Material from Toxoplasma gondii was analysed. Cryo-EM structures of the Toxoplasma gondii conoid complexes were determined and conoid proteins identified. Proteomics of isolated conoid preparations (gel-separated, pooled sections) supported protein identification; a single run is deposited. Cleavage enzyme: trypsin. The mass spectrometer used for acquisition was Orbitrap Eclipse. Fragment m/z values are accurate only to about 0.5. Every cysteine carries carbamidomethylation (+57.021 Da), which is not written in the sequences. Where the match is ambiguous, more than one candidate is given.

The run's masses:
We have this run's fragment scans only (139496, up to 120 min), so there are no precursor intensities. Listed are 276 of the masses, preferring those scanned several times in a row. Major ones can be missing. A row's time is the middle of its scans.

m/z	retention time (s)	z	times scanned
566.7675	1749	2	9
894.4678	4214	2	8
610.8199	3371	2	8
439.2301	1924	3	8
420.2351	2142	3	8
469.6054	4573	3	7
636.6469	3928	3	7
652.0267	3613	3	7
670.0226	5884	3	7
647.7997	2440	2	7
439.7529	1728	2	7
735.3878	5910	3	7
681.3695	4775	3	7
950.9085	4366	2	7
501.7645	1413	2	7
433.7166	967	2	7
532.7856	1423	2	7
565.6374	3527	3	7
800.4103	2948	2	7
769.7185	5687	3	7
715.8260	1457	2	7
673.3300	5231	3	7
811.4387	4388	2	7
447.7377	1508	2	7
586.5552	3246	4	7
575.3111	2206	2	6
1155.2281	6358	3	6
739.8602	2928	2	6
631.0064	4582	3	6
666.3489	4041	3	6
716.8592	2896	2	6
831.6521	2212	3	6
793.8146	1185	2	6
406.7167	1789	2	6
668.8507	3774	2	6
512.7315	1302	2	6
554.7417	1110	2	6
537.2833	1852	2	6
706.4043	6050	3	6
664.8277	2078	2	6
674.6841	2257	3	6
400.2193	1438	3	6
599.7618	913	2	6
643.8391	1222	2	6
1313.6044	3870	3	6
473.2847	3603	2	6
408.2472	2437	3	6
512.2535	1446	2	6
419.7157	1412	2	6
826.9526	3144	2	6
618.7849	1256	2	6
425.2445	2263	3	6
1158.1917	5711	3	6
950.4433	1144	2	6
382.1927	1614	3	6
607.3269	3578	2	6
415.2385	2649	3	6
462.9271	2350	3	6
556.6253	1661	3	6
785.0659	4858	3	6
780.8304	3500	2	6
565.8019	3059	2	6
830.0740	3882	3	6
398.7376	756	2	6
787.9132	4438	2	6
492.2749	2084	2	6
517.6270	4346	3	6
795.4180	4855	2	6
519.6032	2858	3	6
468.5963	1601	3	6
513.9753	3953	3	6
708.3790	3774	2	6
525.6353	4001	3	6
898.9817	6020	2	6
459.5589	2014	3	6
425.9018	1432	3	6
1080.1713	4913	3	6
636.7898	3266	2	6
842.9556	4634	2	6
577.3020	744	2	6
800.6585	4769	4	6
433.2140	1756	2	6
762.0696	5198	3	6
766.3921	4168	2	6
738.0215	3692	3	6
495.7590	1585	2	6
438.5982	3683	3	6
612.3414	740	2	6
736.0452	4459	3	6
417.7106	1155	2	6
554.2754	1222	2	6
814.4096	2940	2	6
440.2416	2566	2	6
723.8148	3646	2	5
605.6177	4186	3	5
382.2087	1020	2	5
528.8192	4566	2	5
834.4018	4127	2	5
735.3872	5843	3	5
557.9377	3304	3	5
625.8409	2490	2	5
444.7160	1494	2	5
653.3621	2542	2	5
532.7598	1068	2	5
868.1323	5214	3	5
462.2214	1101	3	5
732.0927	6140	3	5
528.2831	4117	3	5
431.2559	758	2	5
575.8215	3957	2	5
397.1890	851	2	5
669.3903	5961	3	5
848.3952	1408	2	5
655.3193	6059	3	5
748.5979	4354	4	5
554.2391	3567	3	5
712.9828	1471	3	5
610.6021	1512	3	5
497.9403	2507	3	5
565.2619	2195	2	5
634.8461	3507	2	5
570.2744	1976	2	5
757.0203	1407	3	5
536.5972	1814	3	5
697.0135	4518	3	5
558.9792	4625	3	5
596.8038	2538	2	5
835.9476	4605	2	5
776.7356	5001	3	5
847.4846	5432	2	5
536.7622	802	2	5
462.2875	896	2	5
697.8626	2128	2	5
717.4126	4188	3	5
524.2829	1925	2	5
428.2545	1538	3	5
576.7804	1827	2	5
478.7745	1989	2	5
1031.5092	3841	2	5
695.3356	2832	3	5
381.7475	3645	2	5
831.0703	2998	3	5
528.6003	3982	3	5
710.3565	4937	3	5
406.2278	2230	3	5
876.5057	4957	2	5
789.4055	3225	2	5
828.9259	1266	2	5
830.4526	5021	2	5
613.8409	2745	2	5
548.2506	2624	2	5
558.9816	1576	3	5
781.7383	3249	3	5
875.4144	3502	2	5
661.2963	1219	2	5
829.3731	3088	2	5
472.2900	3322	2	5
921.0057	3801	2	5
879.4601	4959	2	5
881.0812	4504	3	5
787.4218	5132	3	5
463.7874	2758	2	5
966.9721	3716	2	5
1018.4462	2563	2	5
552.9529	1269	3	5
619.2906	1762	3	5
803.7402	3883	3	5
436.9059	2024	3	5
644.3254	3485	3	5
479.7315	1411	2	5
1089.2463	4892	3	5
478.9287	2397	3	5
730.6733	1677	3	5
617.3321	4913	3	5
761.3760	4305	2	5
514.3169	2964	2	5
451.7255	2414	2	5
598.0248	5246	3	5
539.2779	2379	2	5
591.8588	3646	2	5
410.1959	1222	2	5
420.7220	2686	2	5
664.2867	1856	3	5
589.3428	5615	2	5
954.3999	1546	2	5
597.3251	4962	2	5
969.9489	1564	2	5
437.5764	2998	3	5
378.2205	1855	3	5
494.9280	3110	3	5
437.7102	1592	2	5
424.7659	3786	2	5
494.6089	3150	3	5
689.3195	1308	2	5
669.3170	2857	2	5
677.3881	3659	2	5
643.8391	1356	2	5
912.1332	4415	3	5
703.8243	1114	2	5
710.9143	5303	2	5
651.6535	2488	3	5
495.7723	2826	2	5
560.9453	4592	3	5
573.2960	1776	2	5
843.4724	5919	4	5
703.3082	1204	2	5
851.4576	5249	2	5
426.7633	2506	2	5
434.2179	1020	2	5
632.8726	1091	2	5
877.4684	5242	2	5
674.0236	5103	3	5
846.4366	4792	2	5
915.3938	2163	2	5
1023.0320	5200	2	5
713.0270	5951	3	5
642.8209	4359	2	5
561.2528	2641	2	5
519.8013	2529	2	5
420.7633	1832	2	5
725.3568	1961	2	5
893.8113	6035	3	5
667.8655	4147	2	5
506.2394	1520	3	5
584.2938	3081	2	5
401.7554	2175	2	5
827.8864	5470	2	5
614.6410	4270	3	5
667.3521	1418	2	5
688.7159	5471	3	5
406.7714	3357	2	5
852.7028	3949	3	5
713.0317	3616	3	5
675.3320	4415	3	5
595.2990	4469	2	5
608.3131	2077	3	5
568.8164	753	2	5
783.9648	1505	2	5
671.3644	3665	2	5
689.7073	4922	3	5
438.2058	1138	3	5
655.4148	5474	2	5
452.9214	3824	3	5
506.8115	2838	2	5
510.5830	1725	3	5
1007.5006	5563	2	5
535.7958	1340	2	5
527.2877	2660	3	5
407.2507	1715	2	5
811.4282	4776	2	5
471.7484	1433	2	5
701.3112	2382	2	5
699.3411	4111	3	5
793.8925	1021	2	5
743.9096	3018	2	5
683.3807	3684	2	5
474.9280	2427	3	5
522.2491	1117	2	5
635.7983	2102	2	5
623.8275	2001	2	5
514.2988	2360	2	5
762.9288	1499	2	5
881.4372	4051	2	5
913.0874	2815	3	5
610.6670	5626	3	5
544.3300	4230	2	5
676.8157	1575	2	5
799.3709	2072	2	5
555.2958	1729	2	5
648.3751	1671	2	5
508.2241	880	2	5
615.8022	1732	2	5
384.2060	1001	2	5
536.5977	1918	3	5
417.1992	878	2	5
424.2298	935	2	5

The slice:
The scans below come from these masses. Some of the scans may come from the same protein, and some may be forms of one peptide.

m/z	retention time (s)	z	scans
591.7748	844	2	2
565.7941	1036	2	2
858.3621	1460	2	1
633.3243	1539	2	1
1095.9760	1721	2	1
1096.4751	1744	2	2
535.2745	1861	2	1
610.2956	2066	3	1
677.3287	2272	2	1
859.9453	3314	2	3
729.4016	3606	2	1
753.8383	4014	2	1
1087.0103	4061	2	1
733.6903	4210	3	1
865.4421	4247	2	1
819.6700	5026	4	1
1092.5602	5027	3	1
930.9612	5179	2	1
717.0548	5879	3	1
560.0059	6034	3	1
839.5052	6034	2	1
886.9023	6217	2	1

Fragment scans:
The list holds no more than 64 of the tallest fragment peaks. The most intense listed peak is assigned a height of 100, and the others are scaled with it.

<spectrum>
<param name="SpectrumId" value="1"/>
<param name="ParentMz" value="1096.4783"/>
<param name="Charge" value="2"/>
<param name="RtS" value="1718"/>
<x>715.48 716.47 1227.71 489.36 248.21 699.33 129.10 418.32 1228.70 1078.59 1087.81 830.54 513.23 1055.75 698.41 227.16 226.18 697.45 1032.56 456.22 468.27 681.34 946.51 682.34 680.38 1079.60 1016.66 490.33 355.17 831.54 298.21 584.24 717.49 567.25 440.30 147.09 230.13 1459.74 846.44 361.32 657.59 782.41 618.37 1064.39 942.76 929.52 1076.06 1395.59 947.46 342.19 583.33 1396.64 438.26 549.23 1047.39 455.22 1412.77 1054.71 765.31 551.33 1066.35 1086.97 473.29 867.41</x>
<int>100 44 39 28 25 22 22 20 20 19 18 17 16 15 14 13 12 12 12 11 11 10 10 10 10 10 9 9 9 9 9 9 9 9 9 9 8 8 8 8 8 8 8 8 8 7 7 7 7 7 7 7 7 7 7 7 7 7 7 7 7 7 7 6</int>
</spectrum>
Peak annotations:
147.09: y1
248.21: y2
361.32: y3
418.32: y4
489.36: y5
618.37: y6
715.48: y7
830.54: y8
1016.66: y10
1227.71: y12
473.29: b4
681.34: b12++
129.10: y1-H2O
230.13: y2-H2O
697.45: y7-H2O
226.18: b2-H2O
227.16: b2-NH3
342.19: b3-NH3
455.22: b4-H2O
456.22: b4-NH3
583.33: b5-H2O
584.24: b5-NH3
699.33: b6-NH3
846.44: b7-NH3
946.51: b8-H2O
698.41: y7-NH3 or b6-H2O
1086.97: precursor-H2O++
490.33: y5 isotope
716.47: y7 isotope
831.54: y8 isotope
1228.70: y12 isotope
Sequence: QDDNKDM(ox)TPNADDPEAGLTK picked at isotope +1 - firm, 99%

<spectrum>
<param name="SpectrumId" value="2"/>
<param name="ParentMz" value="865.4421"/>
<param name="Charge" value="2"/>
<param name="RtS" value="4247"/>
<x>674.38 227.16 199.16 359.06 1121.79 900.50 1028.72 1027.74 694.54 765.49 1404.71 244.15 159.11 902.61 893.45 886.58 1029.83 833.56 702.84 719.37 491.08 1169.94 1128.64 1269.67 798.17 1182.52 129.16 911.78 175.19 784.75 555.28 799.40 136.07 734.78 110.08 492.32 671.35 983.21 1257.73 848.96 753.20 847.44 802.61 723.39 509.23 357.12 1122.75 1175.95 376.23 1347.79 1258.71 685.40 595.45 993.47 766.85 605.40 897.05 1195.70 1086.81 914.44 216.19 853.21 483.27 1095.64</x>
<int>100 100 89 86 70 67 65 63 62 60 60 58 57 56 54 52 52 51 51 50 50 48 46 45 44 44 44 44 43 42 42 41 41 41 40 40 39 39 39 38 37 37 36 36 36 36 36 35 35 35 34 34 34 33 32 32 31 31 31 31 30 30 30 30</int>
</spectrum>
Peak annotations:
376.23: y3
491.08: y4
993.47: y8
1121.79: y10
1347.79: y12
674.38: y12++
1404.71: y13
702.84: y13++
227.16: b2
129.16: y1-H2O
199.16: a2
1122.75: y10 isotope
Sequence: IIVGPEGAQNFLDNDK - good, 90%

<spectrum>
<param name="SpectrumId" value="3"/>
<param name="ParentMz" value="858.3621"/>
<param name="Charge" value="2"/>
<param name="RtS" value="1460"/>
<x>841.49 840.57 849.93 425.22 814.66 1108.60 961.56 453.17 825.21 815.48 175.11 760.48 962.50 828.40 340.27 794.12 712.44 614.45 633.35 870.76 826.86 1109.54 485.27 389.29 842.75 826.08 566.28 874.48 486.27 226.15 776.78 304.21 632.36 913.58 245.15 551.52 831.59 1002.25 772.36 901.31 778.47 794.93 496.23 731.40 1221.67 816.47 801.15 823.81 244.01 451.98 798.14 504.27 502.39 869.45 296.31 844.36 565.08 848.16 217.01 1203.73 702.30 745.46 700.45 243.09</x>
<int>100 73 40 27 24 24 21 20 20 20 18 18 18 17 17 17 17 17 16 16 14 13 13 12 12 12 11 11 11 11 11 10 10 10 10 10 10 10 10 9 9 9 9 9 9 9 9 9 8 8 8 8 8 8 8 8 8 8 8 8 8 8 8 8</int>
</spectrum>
Peak annotations:
175.11: y1
504.27: y4
632.36: y5
760.48: y6
874.48: y7
961.56: y8
1108.60: y9
217.01: b2
304.21: y2 or a3
1109.54: y9 isotope
Sequence: SEDEM(ox)FSNQQTVER - firm, 99%

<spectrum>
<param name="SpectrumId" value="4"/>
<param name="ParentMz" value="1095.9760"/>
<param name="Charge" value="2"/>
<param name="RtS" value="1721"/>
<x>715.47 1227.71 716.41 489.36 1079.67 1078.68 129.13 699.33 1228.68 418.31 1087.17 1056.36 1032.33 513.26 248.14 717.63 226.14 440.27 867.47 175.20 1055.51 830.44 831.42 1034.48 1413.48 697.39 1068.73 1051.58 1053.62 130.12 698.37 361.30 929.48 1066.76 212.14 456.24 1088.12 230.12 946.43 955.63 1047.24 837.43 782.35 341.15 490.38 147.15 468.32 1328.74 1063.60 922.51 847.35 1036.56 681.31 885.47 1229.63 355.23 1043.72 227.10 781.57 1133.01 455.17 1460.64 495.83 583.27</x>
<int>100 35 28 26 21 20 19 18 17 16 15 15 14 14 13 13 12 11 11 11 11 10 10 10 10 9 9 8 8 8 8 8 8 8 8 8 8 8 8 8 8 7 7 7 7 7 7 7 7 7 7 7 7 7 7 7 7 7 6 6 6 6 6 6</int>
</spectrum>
Peak annotations:
147.15: y1
248.14: y2
361.30: y3
418.31: y4
489.36: y5
715.47: y7
830.44: y8
1227.71: y12
1328.74: y13
1032.33: y19++
681.31: b12++
129.13: y1-H2O
230.12: y2-H2O
697.39: y7-H2O
226.14: b2-H2O
341.15: b3-H2O
455.17: b4-H2O
456.24: b4-NH3
583.27: b5-H2O
699.33: b6-NH3
946.43: b8-H2O
1087.17: precursor-H2O++
490.38: y5 isotope
1228.68: y12 isotope
Sequence: QDDNKDM(ox)TPNADDPEAGLTK - firm, 99%

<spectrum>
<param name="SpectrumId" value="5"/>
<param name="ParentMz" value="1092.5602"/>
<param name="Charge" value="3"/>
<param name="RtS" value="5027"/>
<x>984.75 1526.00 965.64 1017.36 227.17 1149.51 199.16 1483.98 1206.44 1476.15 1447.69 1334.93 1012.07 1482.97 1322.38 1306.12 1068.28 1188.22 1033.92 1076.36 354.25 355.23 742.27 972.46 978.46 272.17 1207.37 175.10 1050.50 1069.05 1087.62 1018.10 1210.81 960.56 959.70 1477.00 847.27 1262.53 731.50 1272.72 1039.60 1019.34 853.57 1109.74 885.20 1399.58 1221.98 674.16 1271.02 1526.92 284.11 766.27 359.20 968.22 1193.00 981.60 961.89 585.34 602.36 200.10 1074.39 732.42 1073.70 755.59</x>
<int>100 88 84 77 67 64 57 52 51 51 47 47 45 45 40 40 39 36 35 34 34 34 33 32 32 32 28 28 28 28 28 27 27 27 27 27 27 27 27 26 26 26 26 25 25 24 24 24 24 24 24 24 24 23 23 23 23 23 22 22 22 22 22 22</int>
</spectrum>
Compared with scan 2, the neutral mass is about 1545.79 Da heavier. The peaks in common include scan 2's b2. Moved by the same mass, divided by the ion's charge: that scan's y12++ to 1447.69 (y25++ here), y13++ to 1476.15 (y26++ here).
Peak annotations:
175.10: y1
602.36: y5
731.50: y6
1073.70: y9
961.89: y16++
1149.51: y19++
1206.44: y20++
1306.12: y22++
1447.69: y25++
1476.15: y26++
1017.36: y27+++
227.17: b2
981.60: b18++
585.34: y5-NH3
972.46: b18-H2O++
199.16: a2
Sequence: IIVGPEGAQNFLDNDKSYQLDKVEEALNR - firm, 99%

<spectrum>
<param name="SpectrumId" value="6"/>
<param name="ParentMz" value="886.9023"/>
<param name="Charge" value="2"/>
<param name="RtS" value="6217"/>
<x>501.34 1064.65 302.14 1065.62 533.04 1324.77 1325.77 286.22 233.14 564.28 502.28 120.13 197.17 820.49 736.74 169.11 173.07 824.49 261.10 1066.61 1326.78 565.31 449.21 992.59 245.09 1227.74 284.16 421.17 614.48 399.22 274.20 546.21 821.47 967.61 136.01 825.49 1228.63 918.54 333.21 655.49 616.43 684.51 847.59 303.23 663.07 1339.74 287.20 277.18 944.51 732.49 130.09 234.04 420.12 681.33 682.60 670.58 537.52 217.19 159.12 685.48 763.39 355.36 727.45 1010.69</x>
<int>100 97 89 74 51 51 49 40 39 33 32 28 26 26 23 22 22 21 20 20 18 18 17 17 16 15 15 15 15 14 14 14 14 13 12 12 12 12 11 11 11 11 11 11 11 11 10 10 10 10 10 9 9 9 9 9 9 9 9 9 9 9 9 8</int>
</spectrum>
Peak annotations:
333.21: y2
501.34: y4
616.43: y5
763.39: y6
820.49: y7
967.61: y8
1064.65: y9
533.04: y9++
1227.74: y10
614.48: y10++
1324.77: y11
663.07: y11++
173.07: b2
302.14: b3
449.21: b4
546.21: b5
284.16: b3-H2O
274.20: a3
421.17: a4
681.33: a6
120.13: imm(F)
136.01: imm(Y)
159.12: imm(W)
502.28: y4 isotope
821.47: y7 isotope
1065.62: y9 isotope
1228.63: y10 isotope
1325.77: y11 isotope
Sequence: DGEFPYPFGFDPAWK - firm, 99%

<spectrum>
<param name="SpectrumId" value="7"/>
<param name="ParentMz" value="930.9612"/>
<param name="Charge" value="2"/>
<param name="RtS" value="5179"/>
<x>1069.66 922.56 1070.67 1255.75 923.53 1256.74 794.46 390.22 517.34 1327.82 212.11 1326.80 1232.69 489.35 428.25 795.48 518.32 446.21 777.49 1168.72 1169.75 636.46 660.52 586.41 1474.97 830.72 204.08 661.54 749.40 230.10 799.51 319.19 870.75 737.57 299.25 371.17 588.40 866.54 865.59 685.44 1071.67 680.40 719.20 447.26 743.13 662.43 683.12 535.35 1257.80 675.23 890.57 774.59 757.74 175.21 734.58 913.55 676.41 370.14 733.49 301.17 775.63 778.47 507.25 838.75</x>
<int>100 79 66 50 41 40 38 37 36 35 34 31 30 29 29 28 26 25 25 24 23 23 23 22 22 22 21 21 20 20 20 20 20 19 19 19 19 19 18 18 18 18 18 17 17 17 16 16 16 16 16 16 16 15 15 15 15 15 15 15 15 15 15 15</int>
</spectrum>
Peak annotations:
319.19: y3
390.22: y4
489.35: y5
636.46: y6
737.57: y7
794.46: y8
865.59: y9
922.56: y10
1069.66: y11
1168.72: y12
1255.75: y13
1326.80: y14
230.10: b3
301.17: b4
535.35: b6
777.49: y8-NH3
212.11: b3-H2O
517.34: b6-H2O
588.40: b7-H2O
778.47: y8-NH3 isotope
923.53: y10 isotope
1070.67: y11 isotope
1256.74: y13 isotope
Sequence: ASAASFASVFGAGTFVADGK - firm, 99%

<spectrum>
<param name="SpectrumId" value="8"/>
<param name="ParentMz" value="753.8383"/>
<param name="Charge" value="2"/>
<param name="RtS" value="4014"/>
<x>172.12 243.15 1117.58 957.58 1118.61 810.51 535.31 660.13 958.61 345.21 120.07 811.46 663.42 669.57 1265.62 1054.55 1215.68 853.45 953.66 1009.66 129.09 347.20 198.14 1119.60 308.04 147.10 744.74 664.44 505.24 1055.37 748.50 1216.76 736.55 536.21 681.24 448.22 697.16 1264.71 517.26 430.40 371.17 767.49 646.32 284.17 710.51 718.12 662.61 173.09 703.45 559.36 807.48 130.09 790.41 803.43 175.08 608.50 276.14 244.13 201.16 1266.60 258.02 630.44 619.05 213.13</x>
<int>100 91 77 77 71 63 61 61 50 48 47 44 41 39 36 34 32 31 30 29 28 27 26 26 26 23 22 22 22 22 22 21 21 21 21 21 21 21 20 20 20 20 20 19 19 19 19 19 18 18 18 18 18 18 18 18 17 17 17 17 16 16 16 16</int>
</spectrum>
Peak annotations:
147.10: y1
276.14: y2
347.20: y3
448.22: y4
535.31: y5
663.42: y6
810.51: y7
957.58: y8
1117.58: y9
559.36: y9++
1264.71: y10
172.12: b2
243.15: b3
129.09: y1-H2O
646.32: y6-NH3
744.74: precursor-H2O++
120.07: imm(F)
536.21: y5 isotope
664.44: y6 isotope
958.61: y8 isotope
Sequence: GNAFCFFQSTAEK - firm, 99%

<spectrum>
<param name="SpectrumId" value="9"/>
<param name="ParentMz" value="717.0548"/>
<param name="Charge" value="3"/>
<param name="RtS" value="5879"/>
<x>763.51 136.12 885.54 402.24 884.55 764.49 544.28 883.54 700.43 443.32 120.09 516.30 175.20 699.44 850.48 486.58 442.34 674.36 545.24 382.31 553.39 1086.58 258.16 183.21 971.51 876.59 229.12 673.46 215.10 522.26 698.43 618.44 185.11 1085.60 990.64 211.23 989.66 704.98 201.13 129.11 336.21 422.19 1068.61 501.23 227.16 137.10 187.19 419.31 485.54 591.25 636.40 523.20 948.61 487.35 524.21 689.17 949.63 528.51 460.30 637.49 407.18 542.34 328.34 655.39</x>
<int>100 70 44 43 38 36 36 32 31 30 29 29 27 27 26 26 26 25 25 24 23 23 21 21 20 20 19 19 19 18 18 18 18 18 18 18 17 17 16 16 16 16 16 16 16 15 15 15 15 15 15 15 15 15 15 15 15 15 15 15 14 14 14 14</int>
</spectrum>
Peak annotations:
175.20: y1
553.39: y5
763.51: y7
382.31: y7++
876.59: y8
989.66: y9
673.46: y13++
618.44: b7
402.24: b9++
884.55: b10-H2O
885.54: b10-NH3
971.51: b11-H2O or y9-H2O
120.09: imm(F)
136.12: imm(Y)
764.49: y7 isotope
Sequence: SASGFPAANVSVALLPLYASGR picked at isotope +1 - fair, 65%

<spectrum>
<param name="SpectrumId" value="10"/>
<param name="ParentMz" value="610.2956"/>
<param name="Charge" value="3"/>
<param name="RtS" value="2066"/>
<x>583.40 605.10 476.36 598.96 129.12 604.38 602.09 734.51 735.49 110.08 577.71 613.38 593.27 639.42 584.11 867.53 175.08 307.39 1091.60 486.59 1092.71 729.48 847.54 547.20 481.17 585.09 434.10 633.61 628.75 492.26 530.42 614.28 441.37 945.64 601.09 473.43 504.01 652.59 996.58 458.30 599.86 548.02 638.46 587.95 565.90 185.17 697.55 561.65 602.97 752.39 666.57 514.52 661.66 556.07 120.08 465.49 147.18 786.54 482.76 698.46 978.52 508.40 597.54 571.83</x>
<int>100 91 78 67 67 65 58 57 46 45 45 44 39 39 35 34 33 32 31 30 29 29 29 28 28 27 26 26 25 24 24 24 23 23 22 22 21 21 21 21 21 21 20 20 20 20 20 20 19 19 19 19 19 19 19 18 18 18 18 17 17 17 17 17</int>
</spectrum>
Peak annotations:
175.08: y1
476.36: y4
613.38: y5
307.39: y5++
945.64: y8
473.43: y8++
729.48: y12++
486.59: y12+++
458.30: y4-H2O
492.26: b5-NH3
752.39: b7-NH3
604.38: precursor-H2O+++
110.08: imm(H)
120.08: imm(F)
614.28: y5 isotope
Sequence: QGSVHFLDM(ox)NAHSLTR - good, 90%

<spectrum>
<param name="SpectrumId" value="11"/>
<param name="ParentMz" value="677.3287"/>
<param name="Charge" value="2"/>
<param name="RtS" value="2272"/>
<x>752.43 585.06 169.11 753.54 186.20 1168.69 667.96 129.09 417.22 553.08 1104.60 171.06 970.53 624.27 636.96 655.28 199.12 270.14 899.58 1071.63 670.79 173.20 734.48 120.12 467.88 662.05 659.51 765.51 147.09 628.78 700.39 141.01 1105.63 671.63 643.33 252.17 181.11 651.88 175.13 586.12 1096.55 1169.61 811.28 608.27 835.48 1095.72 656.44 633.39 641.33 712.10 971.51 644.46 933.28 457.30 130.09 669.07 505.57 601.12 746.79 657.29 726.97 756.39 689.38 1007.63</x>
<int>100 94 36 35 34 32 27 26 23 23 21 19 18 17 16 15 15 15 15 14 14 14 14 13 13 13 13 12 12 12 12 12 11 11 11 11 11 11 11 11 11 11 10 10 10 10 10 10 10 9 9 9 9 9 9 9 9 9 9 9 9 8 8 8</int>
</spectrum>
Peak annotations:
147.09: y1
457.30: y3
752.43: y6
899.58: y7
970.53: y8
1071.63: y9
1168.69: y10
585.06: y10++
186.20: b2
734.48: y6-H2O
169.11: b2-NH3
120.12: imm(F)
753.54: y6 isotope
971.51: y8 isotope
1169.61: y10 isotope
Sequence: GQPTAM(ox)PPTYFK - firm, 99%

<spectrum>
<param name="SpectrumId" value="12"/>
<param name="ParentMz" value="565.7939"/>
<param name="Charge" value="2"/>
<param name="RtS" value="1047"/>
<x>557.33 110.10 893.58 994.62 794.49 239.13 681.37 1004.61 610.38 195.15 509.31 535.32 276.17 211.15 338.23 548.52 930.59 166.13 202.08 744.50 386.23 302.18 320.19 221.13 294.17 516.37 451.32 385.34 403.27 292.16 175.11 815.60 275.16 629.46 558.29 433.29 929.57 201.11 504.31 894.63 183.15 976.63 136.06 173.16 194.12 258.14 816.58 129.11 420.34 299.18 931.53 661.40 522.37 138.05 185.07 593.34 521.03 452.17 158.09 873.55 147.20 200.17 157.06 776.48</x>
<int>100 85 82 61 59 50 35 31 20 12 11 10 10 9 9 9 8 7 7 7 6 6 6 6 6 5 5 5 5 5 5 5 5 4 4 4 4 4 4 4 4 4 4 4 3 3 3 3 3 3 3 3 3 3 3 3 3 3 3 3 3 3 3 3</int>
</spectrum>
Peak annotations:
147.20: y1
275.16: y2
403.27: y3
516.37: y4
629.46: y5
744.50: y6
815.60: y7
929.57: y8
202.08: b2
129.11: y1-H2O
258.14: y2-NH3
386.23: y3-NH3
185.07: b2-NH3
299.18: b3-NH3
Sequence: SNNADLIQQK - firm, 99%

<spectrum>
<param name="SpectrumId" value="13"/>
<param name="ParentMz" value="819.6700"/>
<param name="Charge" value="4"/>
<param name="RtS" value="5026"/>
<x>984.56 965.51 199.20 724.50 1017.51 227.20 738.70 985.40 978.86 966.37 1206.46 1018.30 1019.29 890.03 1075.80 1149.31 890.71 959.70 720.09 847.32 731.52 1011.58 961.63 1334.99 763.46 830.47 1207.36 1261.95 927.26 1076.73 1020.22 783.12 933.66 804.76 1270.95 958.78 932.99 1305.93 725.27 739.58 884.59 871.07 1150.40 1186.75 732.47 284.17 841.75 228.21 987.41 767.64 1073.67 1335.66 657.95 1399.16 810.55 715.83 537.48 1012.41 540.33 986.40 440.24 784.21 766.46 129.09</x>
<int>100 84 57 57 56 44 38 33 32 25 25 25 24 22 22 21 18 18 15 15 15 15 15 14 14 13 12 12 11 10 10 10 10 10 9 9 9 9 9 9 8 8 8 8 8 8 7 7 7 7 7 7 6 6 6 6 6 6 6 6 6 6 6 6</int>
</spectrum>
The same neutral mass as scan 5, at another charge and at about the same time. Recurring here: scan 5's b2, y6, y9, y16++, y19++, y20++, y22++ and y27+++.
Peak annotations:
731.52: y6
830.47: y7
1073.67: y9
537.48: y9++
1186.75: y10
657.95: y11++
783.12: y13++
961.63: y16++
1075.80: y18++
1149.31: y19++
766.46: y19+++
1206.46: y20++
804.76: y20+++
1305.93: y22++
871.07: y22+++
890.03: y23+++
1399.16: y24++
932.99: y24+++
965.51: y25+++
984.56: y26+++
1017.51: y27+++
227.20: b2
199.20: a2
732.47: y6 isotope
Sequence: IIVGPEGAQNFLDNDKSYQLDKVEEALNR - firm, 99%

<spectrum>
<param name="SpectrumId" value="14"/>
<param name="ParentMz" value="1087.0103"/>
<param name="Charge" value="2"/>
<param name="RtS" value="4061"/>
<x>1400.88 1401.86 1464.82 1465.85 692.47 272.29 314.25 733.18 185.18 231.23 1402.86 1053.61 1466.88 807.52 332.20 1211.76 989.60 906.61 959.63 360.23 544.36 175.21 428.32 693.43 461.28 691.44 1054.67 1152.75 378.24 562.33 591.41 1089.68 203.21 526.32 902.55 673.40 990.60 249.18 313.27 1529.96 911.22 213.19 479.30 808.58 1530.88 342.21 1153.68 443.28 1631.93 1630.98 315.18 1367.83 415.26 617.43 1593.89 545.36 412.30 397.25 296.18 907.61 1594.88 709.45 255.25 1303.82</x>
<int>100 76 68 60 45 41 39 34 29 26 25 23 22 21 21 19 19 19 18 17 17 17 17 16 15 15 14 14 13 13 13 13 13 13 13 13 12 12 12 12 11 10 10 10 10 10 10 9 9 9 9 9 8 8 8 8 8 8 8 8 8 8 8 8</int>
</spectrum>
Peak annotations:
272.29: y2
428.32: y4
591.41: y5
692.47: y6
807.52: y7
906.61: y8
1053.61: y9
1152.75: y10
1367.83: y12
1464.82: y13
733.18: y13++
1593.89: y14
203.21: b2
332.20: b3
479.30: b4
709.45: b6
255.25: y2-NH3
185.18: b2-H2O
314.25: b3-H2O
461.28: b4-H2O
562.33: b5-H2O
691.44: b6-H2O
175.21: y1 or a2
693.43: y6 isotope
808.58: y7 isotope
907.61: y8 isotope
1054.67: y9 isotope
1153.68: y10 isotope
1465.85: y13 isotope
1594.88: y14 isotope
Sequence: TTEFTEPSQVM(ox)VDTYGVPR - firm, 99%

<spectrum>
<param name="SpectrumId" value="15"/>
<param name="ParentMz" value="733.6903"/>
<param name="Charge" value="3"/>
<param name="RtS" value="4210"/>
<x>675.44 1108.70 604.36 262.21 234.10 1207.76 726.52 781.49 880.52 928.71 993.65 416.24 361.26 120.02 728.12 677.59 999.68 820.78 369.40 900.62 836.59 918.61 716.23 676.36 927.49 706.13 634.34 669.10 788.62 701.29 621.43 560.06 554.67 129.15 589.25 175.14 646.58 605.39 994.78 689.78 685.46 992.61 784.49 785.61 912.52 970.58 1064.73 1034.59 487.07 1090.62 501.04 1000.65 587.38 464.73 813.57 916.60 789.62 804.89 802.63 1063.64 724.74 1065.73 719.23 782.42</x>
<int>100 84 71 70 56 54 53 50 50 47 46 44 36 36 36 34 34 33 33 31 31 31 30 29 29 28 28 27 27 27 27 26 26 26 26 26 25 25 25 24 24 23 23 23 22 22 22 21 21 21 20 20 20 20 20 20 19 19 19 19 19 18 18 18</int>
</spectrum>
Peak annotations:
175.14: y1
416.24: y4
604.36: y6
675.44: y7
788.62: y8
992.61: y10
1063.64: y11
1207.76: b14
587.38: y6-NH3
560.06: b13-H2O++
728.12: precursor-H2O+++
605.39: y6 isotope
676.36: y7 isotope
Sequence: TEGGSSGSSVSTVAGM(ox)IATSAIGR - good, 90%

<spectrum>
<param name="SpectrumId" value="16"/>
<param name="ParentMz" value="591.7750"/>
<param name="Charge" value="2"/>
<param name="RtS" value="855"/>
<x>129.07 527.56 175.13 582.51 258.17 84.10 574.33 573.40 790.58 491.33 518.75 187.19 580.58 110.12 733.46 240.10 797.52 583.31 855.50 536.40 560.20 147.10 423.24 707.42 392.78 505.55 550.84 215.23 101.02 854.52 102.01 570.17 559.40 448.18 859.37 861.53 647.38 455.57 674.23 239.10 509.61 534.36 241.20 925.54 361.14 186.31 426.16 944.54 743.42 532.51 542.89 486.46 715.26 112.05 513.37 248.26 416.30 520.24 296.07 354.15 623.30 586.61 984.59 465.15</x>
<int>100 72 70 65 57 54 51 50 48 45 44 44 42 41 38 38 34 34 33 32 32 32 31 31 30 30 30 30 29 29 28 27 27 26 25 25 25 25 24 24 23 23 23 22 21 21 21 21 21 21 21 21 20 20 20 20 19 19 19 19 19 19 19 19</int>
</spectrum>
Peak annotations:
175.13: y1
423.24: y3
536.40: y4
623.30: y5
797.52: y7
854.52: y8
925.54: y9
129.07: b2
258.17: b3
560.20: b7
647.38: b8
861.53: b10
240.10: b3-H2O
101.02: a2
582.51: precursor-H2O++
Sequence: GAEAGSSSITM(ox)R - firm, 99%

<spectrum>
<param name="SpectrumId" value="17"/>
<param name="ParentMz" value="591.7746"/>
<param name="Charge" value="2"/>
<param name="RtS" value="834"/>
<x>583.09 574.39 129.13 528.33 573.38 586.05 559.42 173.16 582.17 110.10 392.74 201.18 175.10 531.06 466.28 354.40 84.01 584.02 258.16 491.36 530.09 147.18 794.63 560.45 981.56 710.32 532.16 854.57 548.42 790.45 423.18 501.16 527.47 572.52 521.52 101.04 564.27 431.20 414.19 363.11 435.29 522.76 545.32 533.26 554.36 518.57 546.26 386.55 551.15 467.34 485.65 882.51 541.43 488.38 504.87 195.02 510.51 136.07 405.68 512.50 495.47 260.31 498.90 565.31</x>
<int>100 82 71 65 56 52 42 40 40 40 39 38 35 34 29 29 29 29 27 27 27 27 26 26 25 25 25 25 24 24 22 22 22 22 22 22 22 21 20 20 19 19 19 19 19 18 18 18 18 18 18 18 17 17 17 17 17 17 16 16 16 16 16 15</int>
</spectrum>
Same precursor as scan 16 and at about the same time. The peaks in common include that scan's b2, b3, y1, y3 and y8.
Peak annotations:
175.10: y1
423.18: y3
710.32: y6
854.57: y8
129.13: b2
258.16: b3
101.04: a2
583.09: precursor-H2O++
Sequence: GAEAGSSSITM(ox)R - firm, 98%

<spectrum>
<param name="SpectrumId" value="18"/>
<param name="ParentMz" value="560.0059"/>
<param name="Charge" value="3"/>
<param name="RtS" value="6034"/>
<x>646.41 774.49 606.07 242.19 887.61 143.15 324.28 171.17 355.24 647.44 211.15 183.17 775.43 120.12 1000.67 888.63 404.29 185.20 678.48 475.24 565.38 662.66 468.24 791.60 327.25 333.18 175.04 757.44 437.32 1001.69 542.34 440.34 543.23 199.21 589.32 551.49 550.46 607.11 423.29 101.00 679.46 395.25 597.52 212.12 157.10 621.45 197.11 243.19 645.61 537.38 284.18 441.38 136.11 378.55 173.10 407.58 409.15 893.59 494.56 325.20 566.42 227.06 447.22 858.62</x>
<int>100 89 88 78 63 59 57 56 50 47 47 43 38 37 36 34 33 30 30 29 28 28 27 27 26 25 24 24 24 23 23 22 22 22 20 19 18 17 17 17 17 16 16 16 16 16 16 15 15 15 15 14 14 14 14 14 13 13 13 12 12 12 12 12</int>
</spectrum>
Peak annotations:
175.04: y1
333.18: y3
404.29: y4
475.24: y5
589.32: y6
646.41: y7
774.49: y8
887.61: y9
1000.67: y10
606.07: y12++
662.66: y13++
171.17: b2
242.19: b3
355.24: b4
565.38: b6
678.48: b7
791.60: b8
757.44: y8-NH3
143.15: a2
327.25: a4
440.34: a5
537.38: a6
566.42: b6 isotope
647.44: y7 isotope
679.46: b7 isotope
775.43: y8 isotope
888.63: y9 isotope
1001.69: y10 isotope
Sequence: GLALLPLLLQGNAAGTR - firm, 99%

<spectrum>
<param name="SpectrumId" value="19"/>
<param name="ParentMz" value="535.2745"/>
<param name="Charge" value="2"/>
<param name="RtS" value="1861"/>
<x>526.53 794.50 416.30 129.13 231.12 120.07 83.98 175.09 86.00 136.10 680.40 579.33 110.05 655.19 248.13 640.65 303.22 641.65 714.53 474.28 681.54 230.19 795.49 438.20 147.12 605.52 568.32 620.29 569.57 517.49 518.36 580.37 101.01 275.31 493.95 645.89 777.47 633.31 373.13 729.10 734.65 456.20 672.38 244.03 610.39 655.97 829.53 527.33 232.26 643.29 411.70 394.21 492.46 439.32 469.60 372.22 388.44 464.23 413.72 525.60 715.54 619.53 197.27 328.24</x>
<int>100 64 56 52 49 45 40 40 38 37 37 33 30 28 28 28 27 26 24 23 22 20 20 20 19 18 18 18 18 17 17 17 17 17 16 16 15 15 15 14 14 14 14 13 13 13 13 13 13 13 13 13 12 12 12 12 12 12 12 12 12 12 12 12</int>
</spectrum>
Peak annotations:
175.09: y1
303.22: y2
416.30: y3
579.33: y4
680.40: y5
794.50: y6
372.22: b3-H2O
373.13: b3-NH3
101.01: a1
248.13: a2
526.53: precursor-H2O++
86.00: imm(L/I)
120.07: imm(F)
136.10: imm(Y)
795.49: y6 isotope
Sequence: QFNTYIQR - firm, 99%

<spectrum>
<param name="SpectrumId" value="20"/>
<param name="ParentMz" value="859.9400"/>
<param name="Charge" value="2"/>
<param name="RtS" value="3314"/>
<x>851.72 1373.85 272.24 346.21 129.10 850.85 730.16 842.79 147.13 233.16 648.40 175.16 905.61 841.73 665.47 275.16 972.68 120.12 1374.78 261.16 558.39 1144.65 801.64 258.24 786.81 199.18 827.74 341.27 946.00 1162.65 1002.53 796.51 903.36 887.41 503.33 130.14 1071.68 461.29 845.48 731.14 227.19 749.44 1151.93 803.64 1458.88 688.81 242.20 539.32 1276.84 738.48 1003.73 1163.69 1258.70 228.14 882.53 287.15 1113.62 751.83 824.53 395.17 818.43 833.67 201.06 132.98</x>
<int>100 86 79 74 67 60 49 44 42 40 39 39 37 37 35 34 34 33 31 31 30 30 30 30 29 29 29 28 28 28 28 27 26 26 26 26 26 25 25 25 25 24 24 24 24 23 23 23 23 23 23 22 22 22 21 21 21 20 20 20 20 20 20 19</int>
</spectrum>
Peak annotations:
147.13: y1
275.16: y3
346.21: y4
461.29: y5
972.68: y9
1071.68: y10
665.47: y12++
1458.88: y13
730.16: y13++
261.16: b2
648.40: b5
1258.70: b10
129.10: y1-H2O
201.06: y2-NH3
258.24: y3-NH3
1113.62: b9-NH3
233.16: a2
786.81: b14++ or y14++
850.85: precursor-H2O++
Sequence: FLEEEVNRLQDAGAK - firm, 99%

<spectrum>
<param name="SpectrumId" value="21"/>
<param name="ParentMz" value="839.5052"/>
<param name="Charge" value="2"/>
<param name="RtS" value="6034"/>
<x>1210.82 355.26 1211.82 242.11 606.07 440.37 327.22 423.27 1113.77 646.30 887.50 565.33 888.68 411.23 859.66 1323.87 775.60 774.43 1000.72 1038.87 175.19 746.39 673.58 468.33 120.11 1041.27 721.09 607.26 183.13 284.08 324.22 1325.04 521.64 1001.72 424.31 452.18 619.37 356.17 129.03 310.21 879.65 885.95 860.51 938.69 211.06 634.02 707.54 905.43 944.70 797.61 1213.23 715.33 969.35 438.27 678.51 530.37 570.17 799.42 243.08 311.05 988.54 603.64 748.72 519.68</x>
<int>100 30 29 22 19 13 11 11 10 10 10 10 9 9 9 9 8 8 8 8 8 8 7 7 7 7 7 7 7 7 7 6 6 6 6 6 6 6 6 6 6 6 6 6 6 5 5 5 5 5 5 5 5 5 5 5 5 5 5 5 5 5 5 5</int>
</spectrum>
The same neutral mass as scan 18, at another charge and at about the same time. The peaks in common include scan 18's b6, b7, y1, y7, y8, y9, y10 and y12++.
Peak annotations:
175.19: y1
646.30: y7
774.43: y8
887.50: y9
1000.72: y10
1113.77: y11
1210.82: y12
606.07: y12++
1323.87: y13
242.11: b3
355.26: b4
468.33: b5
565.33: b6
678.51: b7
327.22: a4
440.37: a5
356.17: b4 isotope
1001.72: y10 isotope
1211.82: y12 isotope
1325.04: y13 isotope
Sequence: GLALLPLLLQGNAAGTR - firm, 99%

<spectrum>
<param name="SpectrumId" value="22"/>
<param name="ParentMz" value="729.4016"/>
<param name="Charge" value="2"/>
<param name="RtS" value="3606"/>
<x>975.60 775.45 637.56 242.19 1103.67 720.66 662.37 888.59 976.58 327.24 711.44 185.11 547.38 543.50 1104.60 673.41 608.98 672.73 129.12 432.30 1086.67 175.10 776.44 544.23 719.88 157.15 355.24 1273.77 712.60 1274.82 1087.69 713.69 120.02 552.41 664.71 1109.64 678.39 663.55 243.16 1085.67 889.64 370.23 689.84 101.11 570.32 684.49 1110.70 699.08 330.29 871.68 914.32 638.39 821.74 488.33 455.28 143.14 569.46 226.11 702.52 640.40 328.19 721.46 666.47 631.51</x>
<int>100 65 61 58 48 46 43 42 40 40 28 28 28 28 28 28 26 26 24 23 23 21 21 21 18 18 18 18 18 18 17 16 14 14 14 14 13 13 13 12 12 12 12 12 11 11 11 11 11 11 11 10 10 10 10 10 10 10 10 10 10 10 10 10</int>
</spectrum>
Peak annotations:
175.10: y1
432.30: y3
547.38: y4
662.37: y5
775.45: y6
888.59: y7
975.60: y8
488.33: y8++
1103.67: y9
608.98: y10++
1273.77: y11
637.56: y11++
185.11: b2
242.19: b3
355.24: b4
570.32: b6
666.47: b7-NH3
327.24: a4
455.28: a5
157.15: a2 or y1-H2O
552.41: b6-H2O or y9++
720.66: precursor-H2O++
663.55: y5 isotope
776.44: y6 isotope
889.64: y7 isotope
976.58: y8 isotope
1104.60: y9 isotope
1274.82: y11 isotope
Sequence: LAGLQSLLDDKER - firm, 99%

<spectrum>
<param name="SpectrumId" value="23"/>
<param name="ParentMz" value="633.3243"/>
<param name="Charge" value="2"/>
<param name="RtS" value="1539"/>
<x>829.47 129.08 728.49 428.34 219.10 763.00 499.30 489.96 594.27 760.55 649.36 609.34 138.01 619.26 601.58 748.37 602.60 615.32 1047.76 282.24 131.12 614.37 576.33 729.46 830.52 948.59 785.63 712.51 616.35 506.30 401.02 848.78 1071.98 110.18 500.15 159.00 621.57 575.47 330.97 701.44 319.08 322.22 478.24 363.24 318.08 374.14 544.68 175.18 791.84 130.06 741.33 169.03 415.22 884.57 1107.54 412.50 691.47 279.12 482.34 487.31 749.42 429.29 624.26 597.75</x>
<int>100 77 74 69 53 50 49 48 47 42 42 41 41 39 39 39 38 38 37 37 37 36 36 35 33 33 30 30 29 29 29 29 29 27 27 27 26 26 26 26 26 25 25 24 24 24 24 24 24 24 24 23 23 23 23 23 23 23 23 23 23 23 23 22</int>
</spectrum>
Peak annotations:
319.08: y3
649.36: y7
748.37: y8
948.59: y10
1047.76: y11
597.75: y12++
219.10: b2
318.08: b3
129.08: y1-H2O
624.26: precursor-H2O++
749.42: y8 isotope
Sequence: AM(ox)VTVVSSGVDGK - firm, 99%

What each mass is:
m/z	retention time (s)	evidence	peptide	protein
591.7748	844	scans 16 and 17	GAEAGSSSITM(ox)R	V-type proton ATPase subunit a (A0A125YQ93)
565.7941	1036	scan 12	SNNADLIQQK	V-type proton ATPase subunit a (A0A125YQ93)
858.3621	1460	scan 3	SEDEM(ox)FSNQQTVER	V-type proton ATPase subunit a (A0A125YQ93)
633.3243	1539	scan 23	AM(ox)VTVVSSGVDGK	WD domain, G-beta repeat-containing protein (S8EXY8)
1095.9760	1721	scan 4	QDDNKDM(ox)TPNADDPEAGLTK	V-type proton ATPase subunit a (A0A125YQ93)
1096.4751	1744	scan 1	QDDNKDM(ox)TPNADDPEAGLTK picked at isotope +1	V-type proton ATPase subunit a (A0A125YQ93)
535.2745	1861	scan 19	QFNTYIQR	V-type proton ATPase subunit a (A0A125YQ93)
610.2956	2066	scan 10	QGSVHFLDM(ox)NAHSLTR	V-type proton ATPase subunit a (A0A125YQ93)
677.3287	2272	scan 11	GQPTAM(ox)PPTYFK	V-type proton ATPase subunit a (A0A125YQ93)
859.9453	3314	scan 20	FLEEEVNRLQDAGAK	V-type proton ATPase subunit a (A0A125YQ93)
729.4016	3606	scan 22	LAGLQSLLDDKER	V-type proton ATPase subunit a (A0A125YQ93)
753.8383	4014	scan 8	GNAFCFFQSTAEK	V-type proton ATPase subunit a (A0A125YQ93)
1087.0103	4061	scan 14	TTEFTEPSQVM(ox)VDTYGVPR	V-type proton ATPase subunit a (A0A125YQ93)
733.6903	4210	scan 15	TEGGSSGSSVSTVAGM(ox)IATSAIGR	V-type proton ATPase subunit a (A0A125YQ93)
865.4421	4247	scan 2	IIVGPEGAQNFLDNDK	V-type proton ATPase subunit a (A0A125YQ93)
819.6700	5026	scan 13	IIVGPEGAQNFLDNDKSYQLDKVEEALNR	V-type proton ATPase subunit a (A0A125YQ93)
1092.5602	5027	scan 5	IIVGPEGAQNFLDNDKSYQLDKVEEALNR	V-type proton ATPase subunit a (A0A125YQ93)
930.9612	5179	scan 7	ASAASFASVFGAGTFVADGK	WD domain, G-beta repeat-containing protein (S8EXY8)
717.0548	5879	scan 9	SASGFPAANVSVALLPLYASGR picked at isotope +1 (uncertain)	WD domain, G-beta repeat-containing protein (S8EXY8), if the peptide is right
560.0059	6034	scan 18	GLALLPLLLQGNAAGTR	WD domain, G-beta repeat-containing protein (S8EXY8)
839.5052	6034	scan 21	GLALLPLLLQGNAAGTR	WD domain, G-beta repeat-containing protein (S8EXY8)
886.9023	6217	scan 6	DGEFPYPFGFDPAWK	V-type proton ATPase subunit a (A0A125YQ93)

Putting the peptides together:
- Scans 1, 2, 3, 4, 5, 6, 8, 10, 11, 12, 13, 14, 15, 16, 17, 19, 20 and 22: 15 peptides of V-type proton ATPase subunit a (TGME49_232830, A0A125YQ93). These scans cover residues 33-56, 66-109, 119-128, 182-225, 236-248, 304-316, 411-441, 537-548, 551-565 and 662-675 of its 909 residues.
- Scans 7, 18, 21 and 23: 3 peptides of WD domain, G-beta repeat-containing protein (TGME49_228100, S8EXY8). These scans cover residues 252-271, 380-392 and 419-435 of its 1314 residues. Scan 9 may belong here too.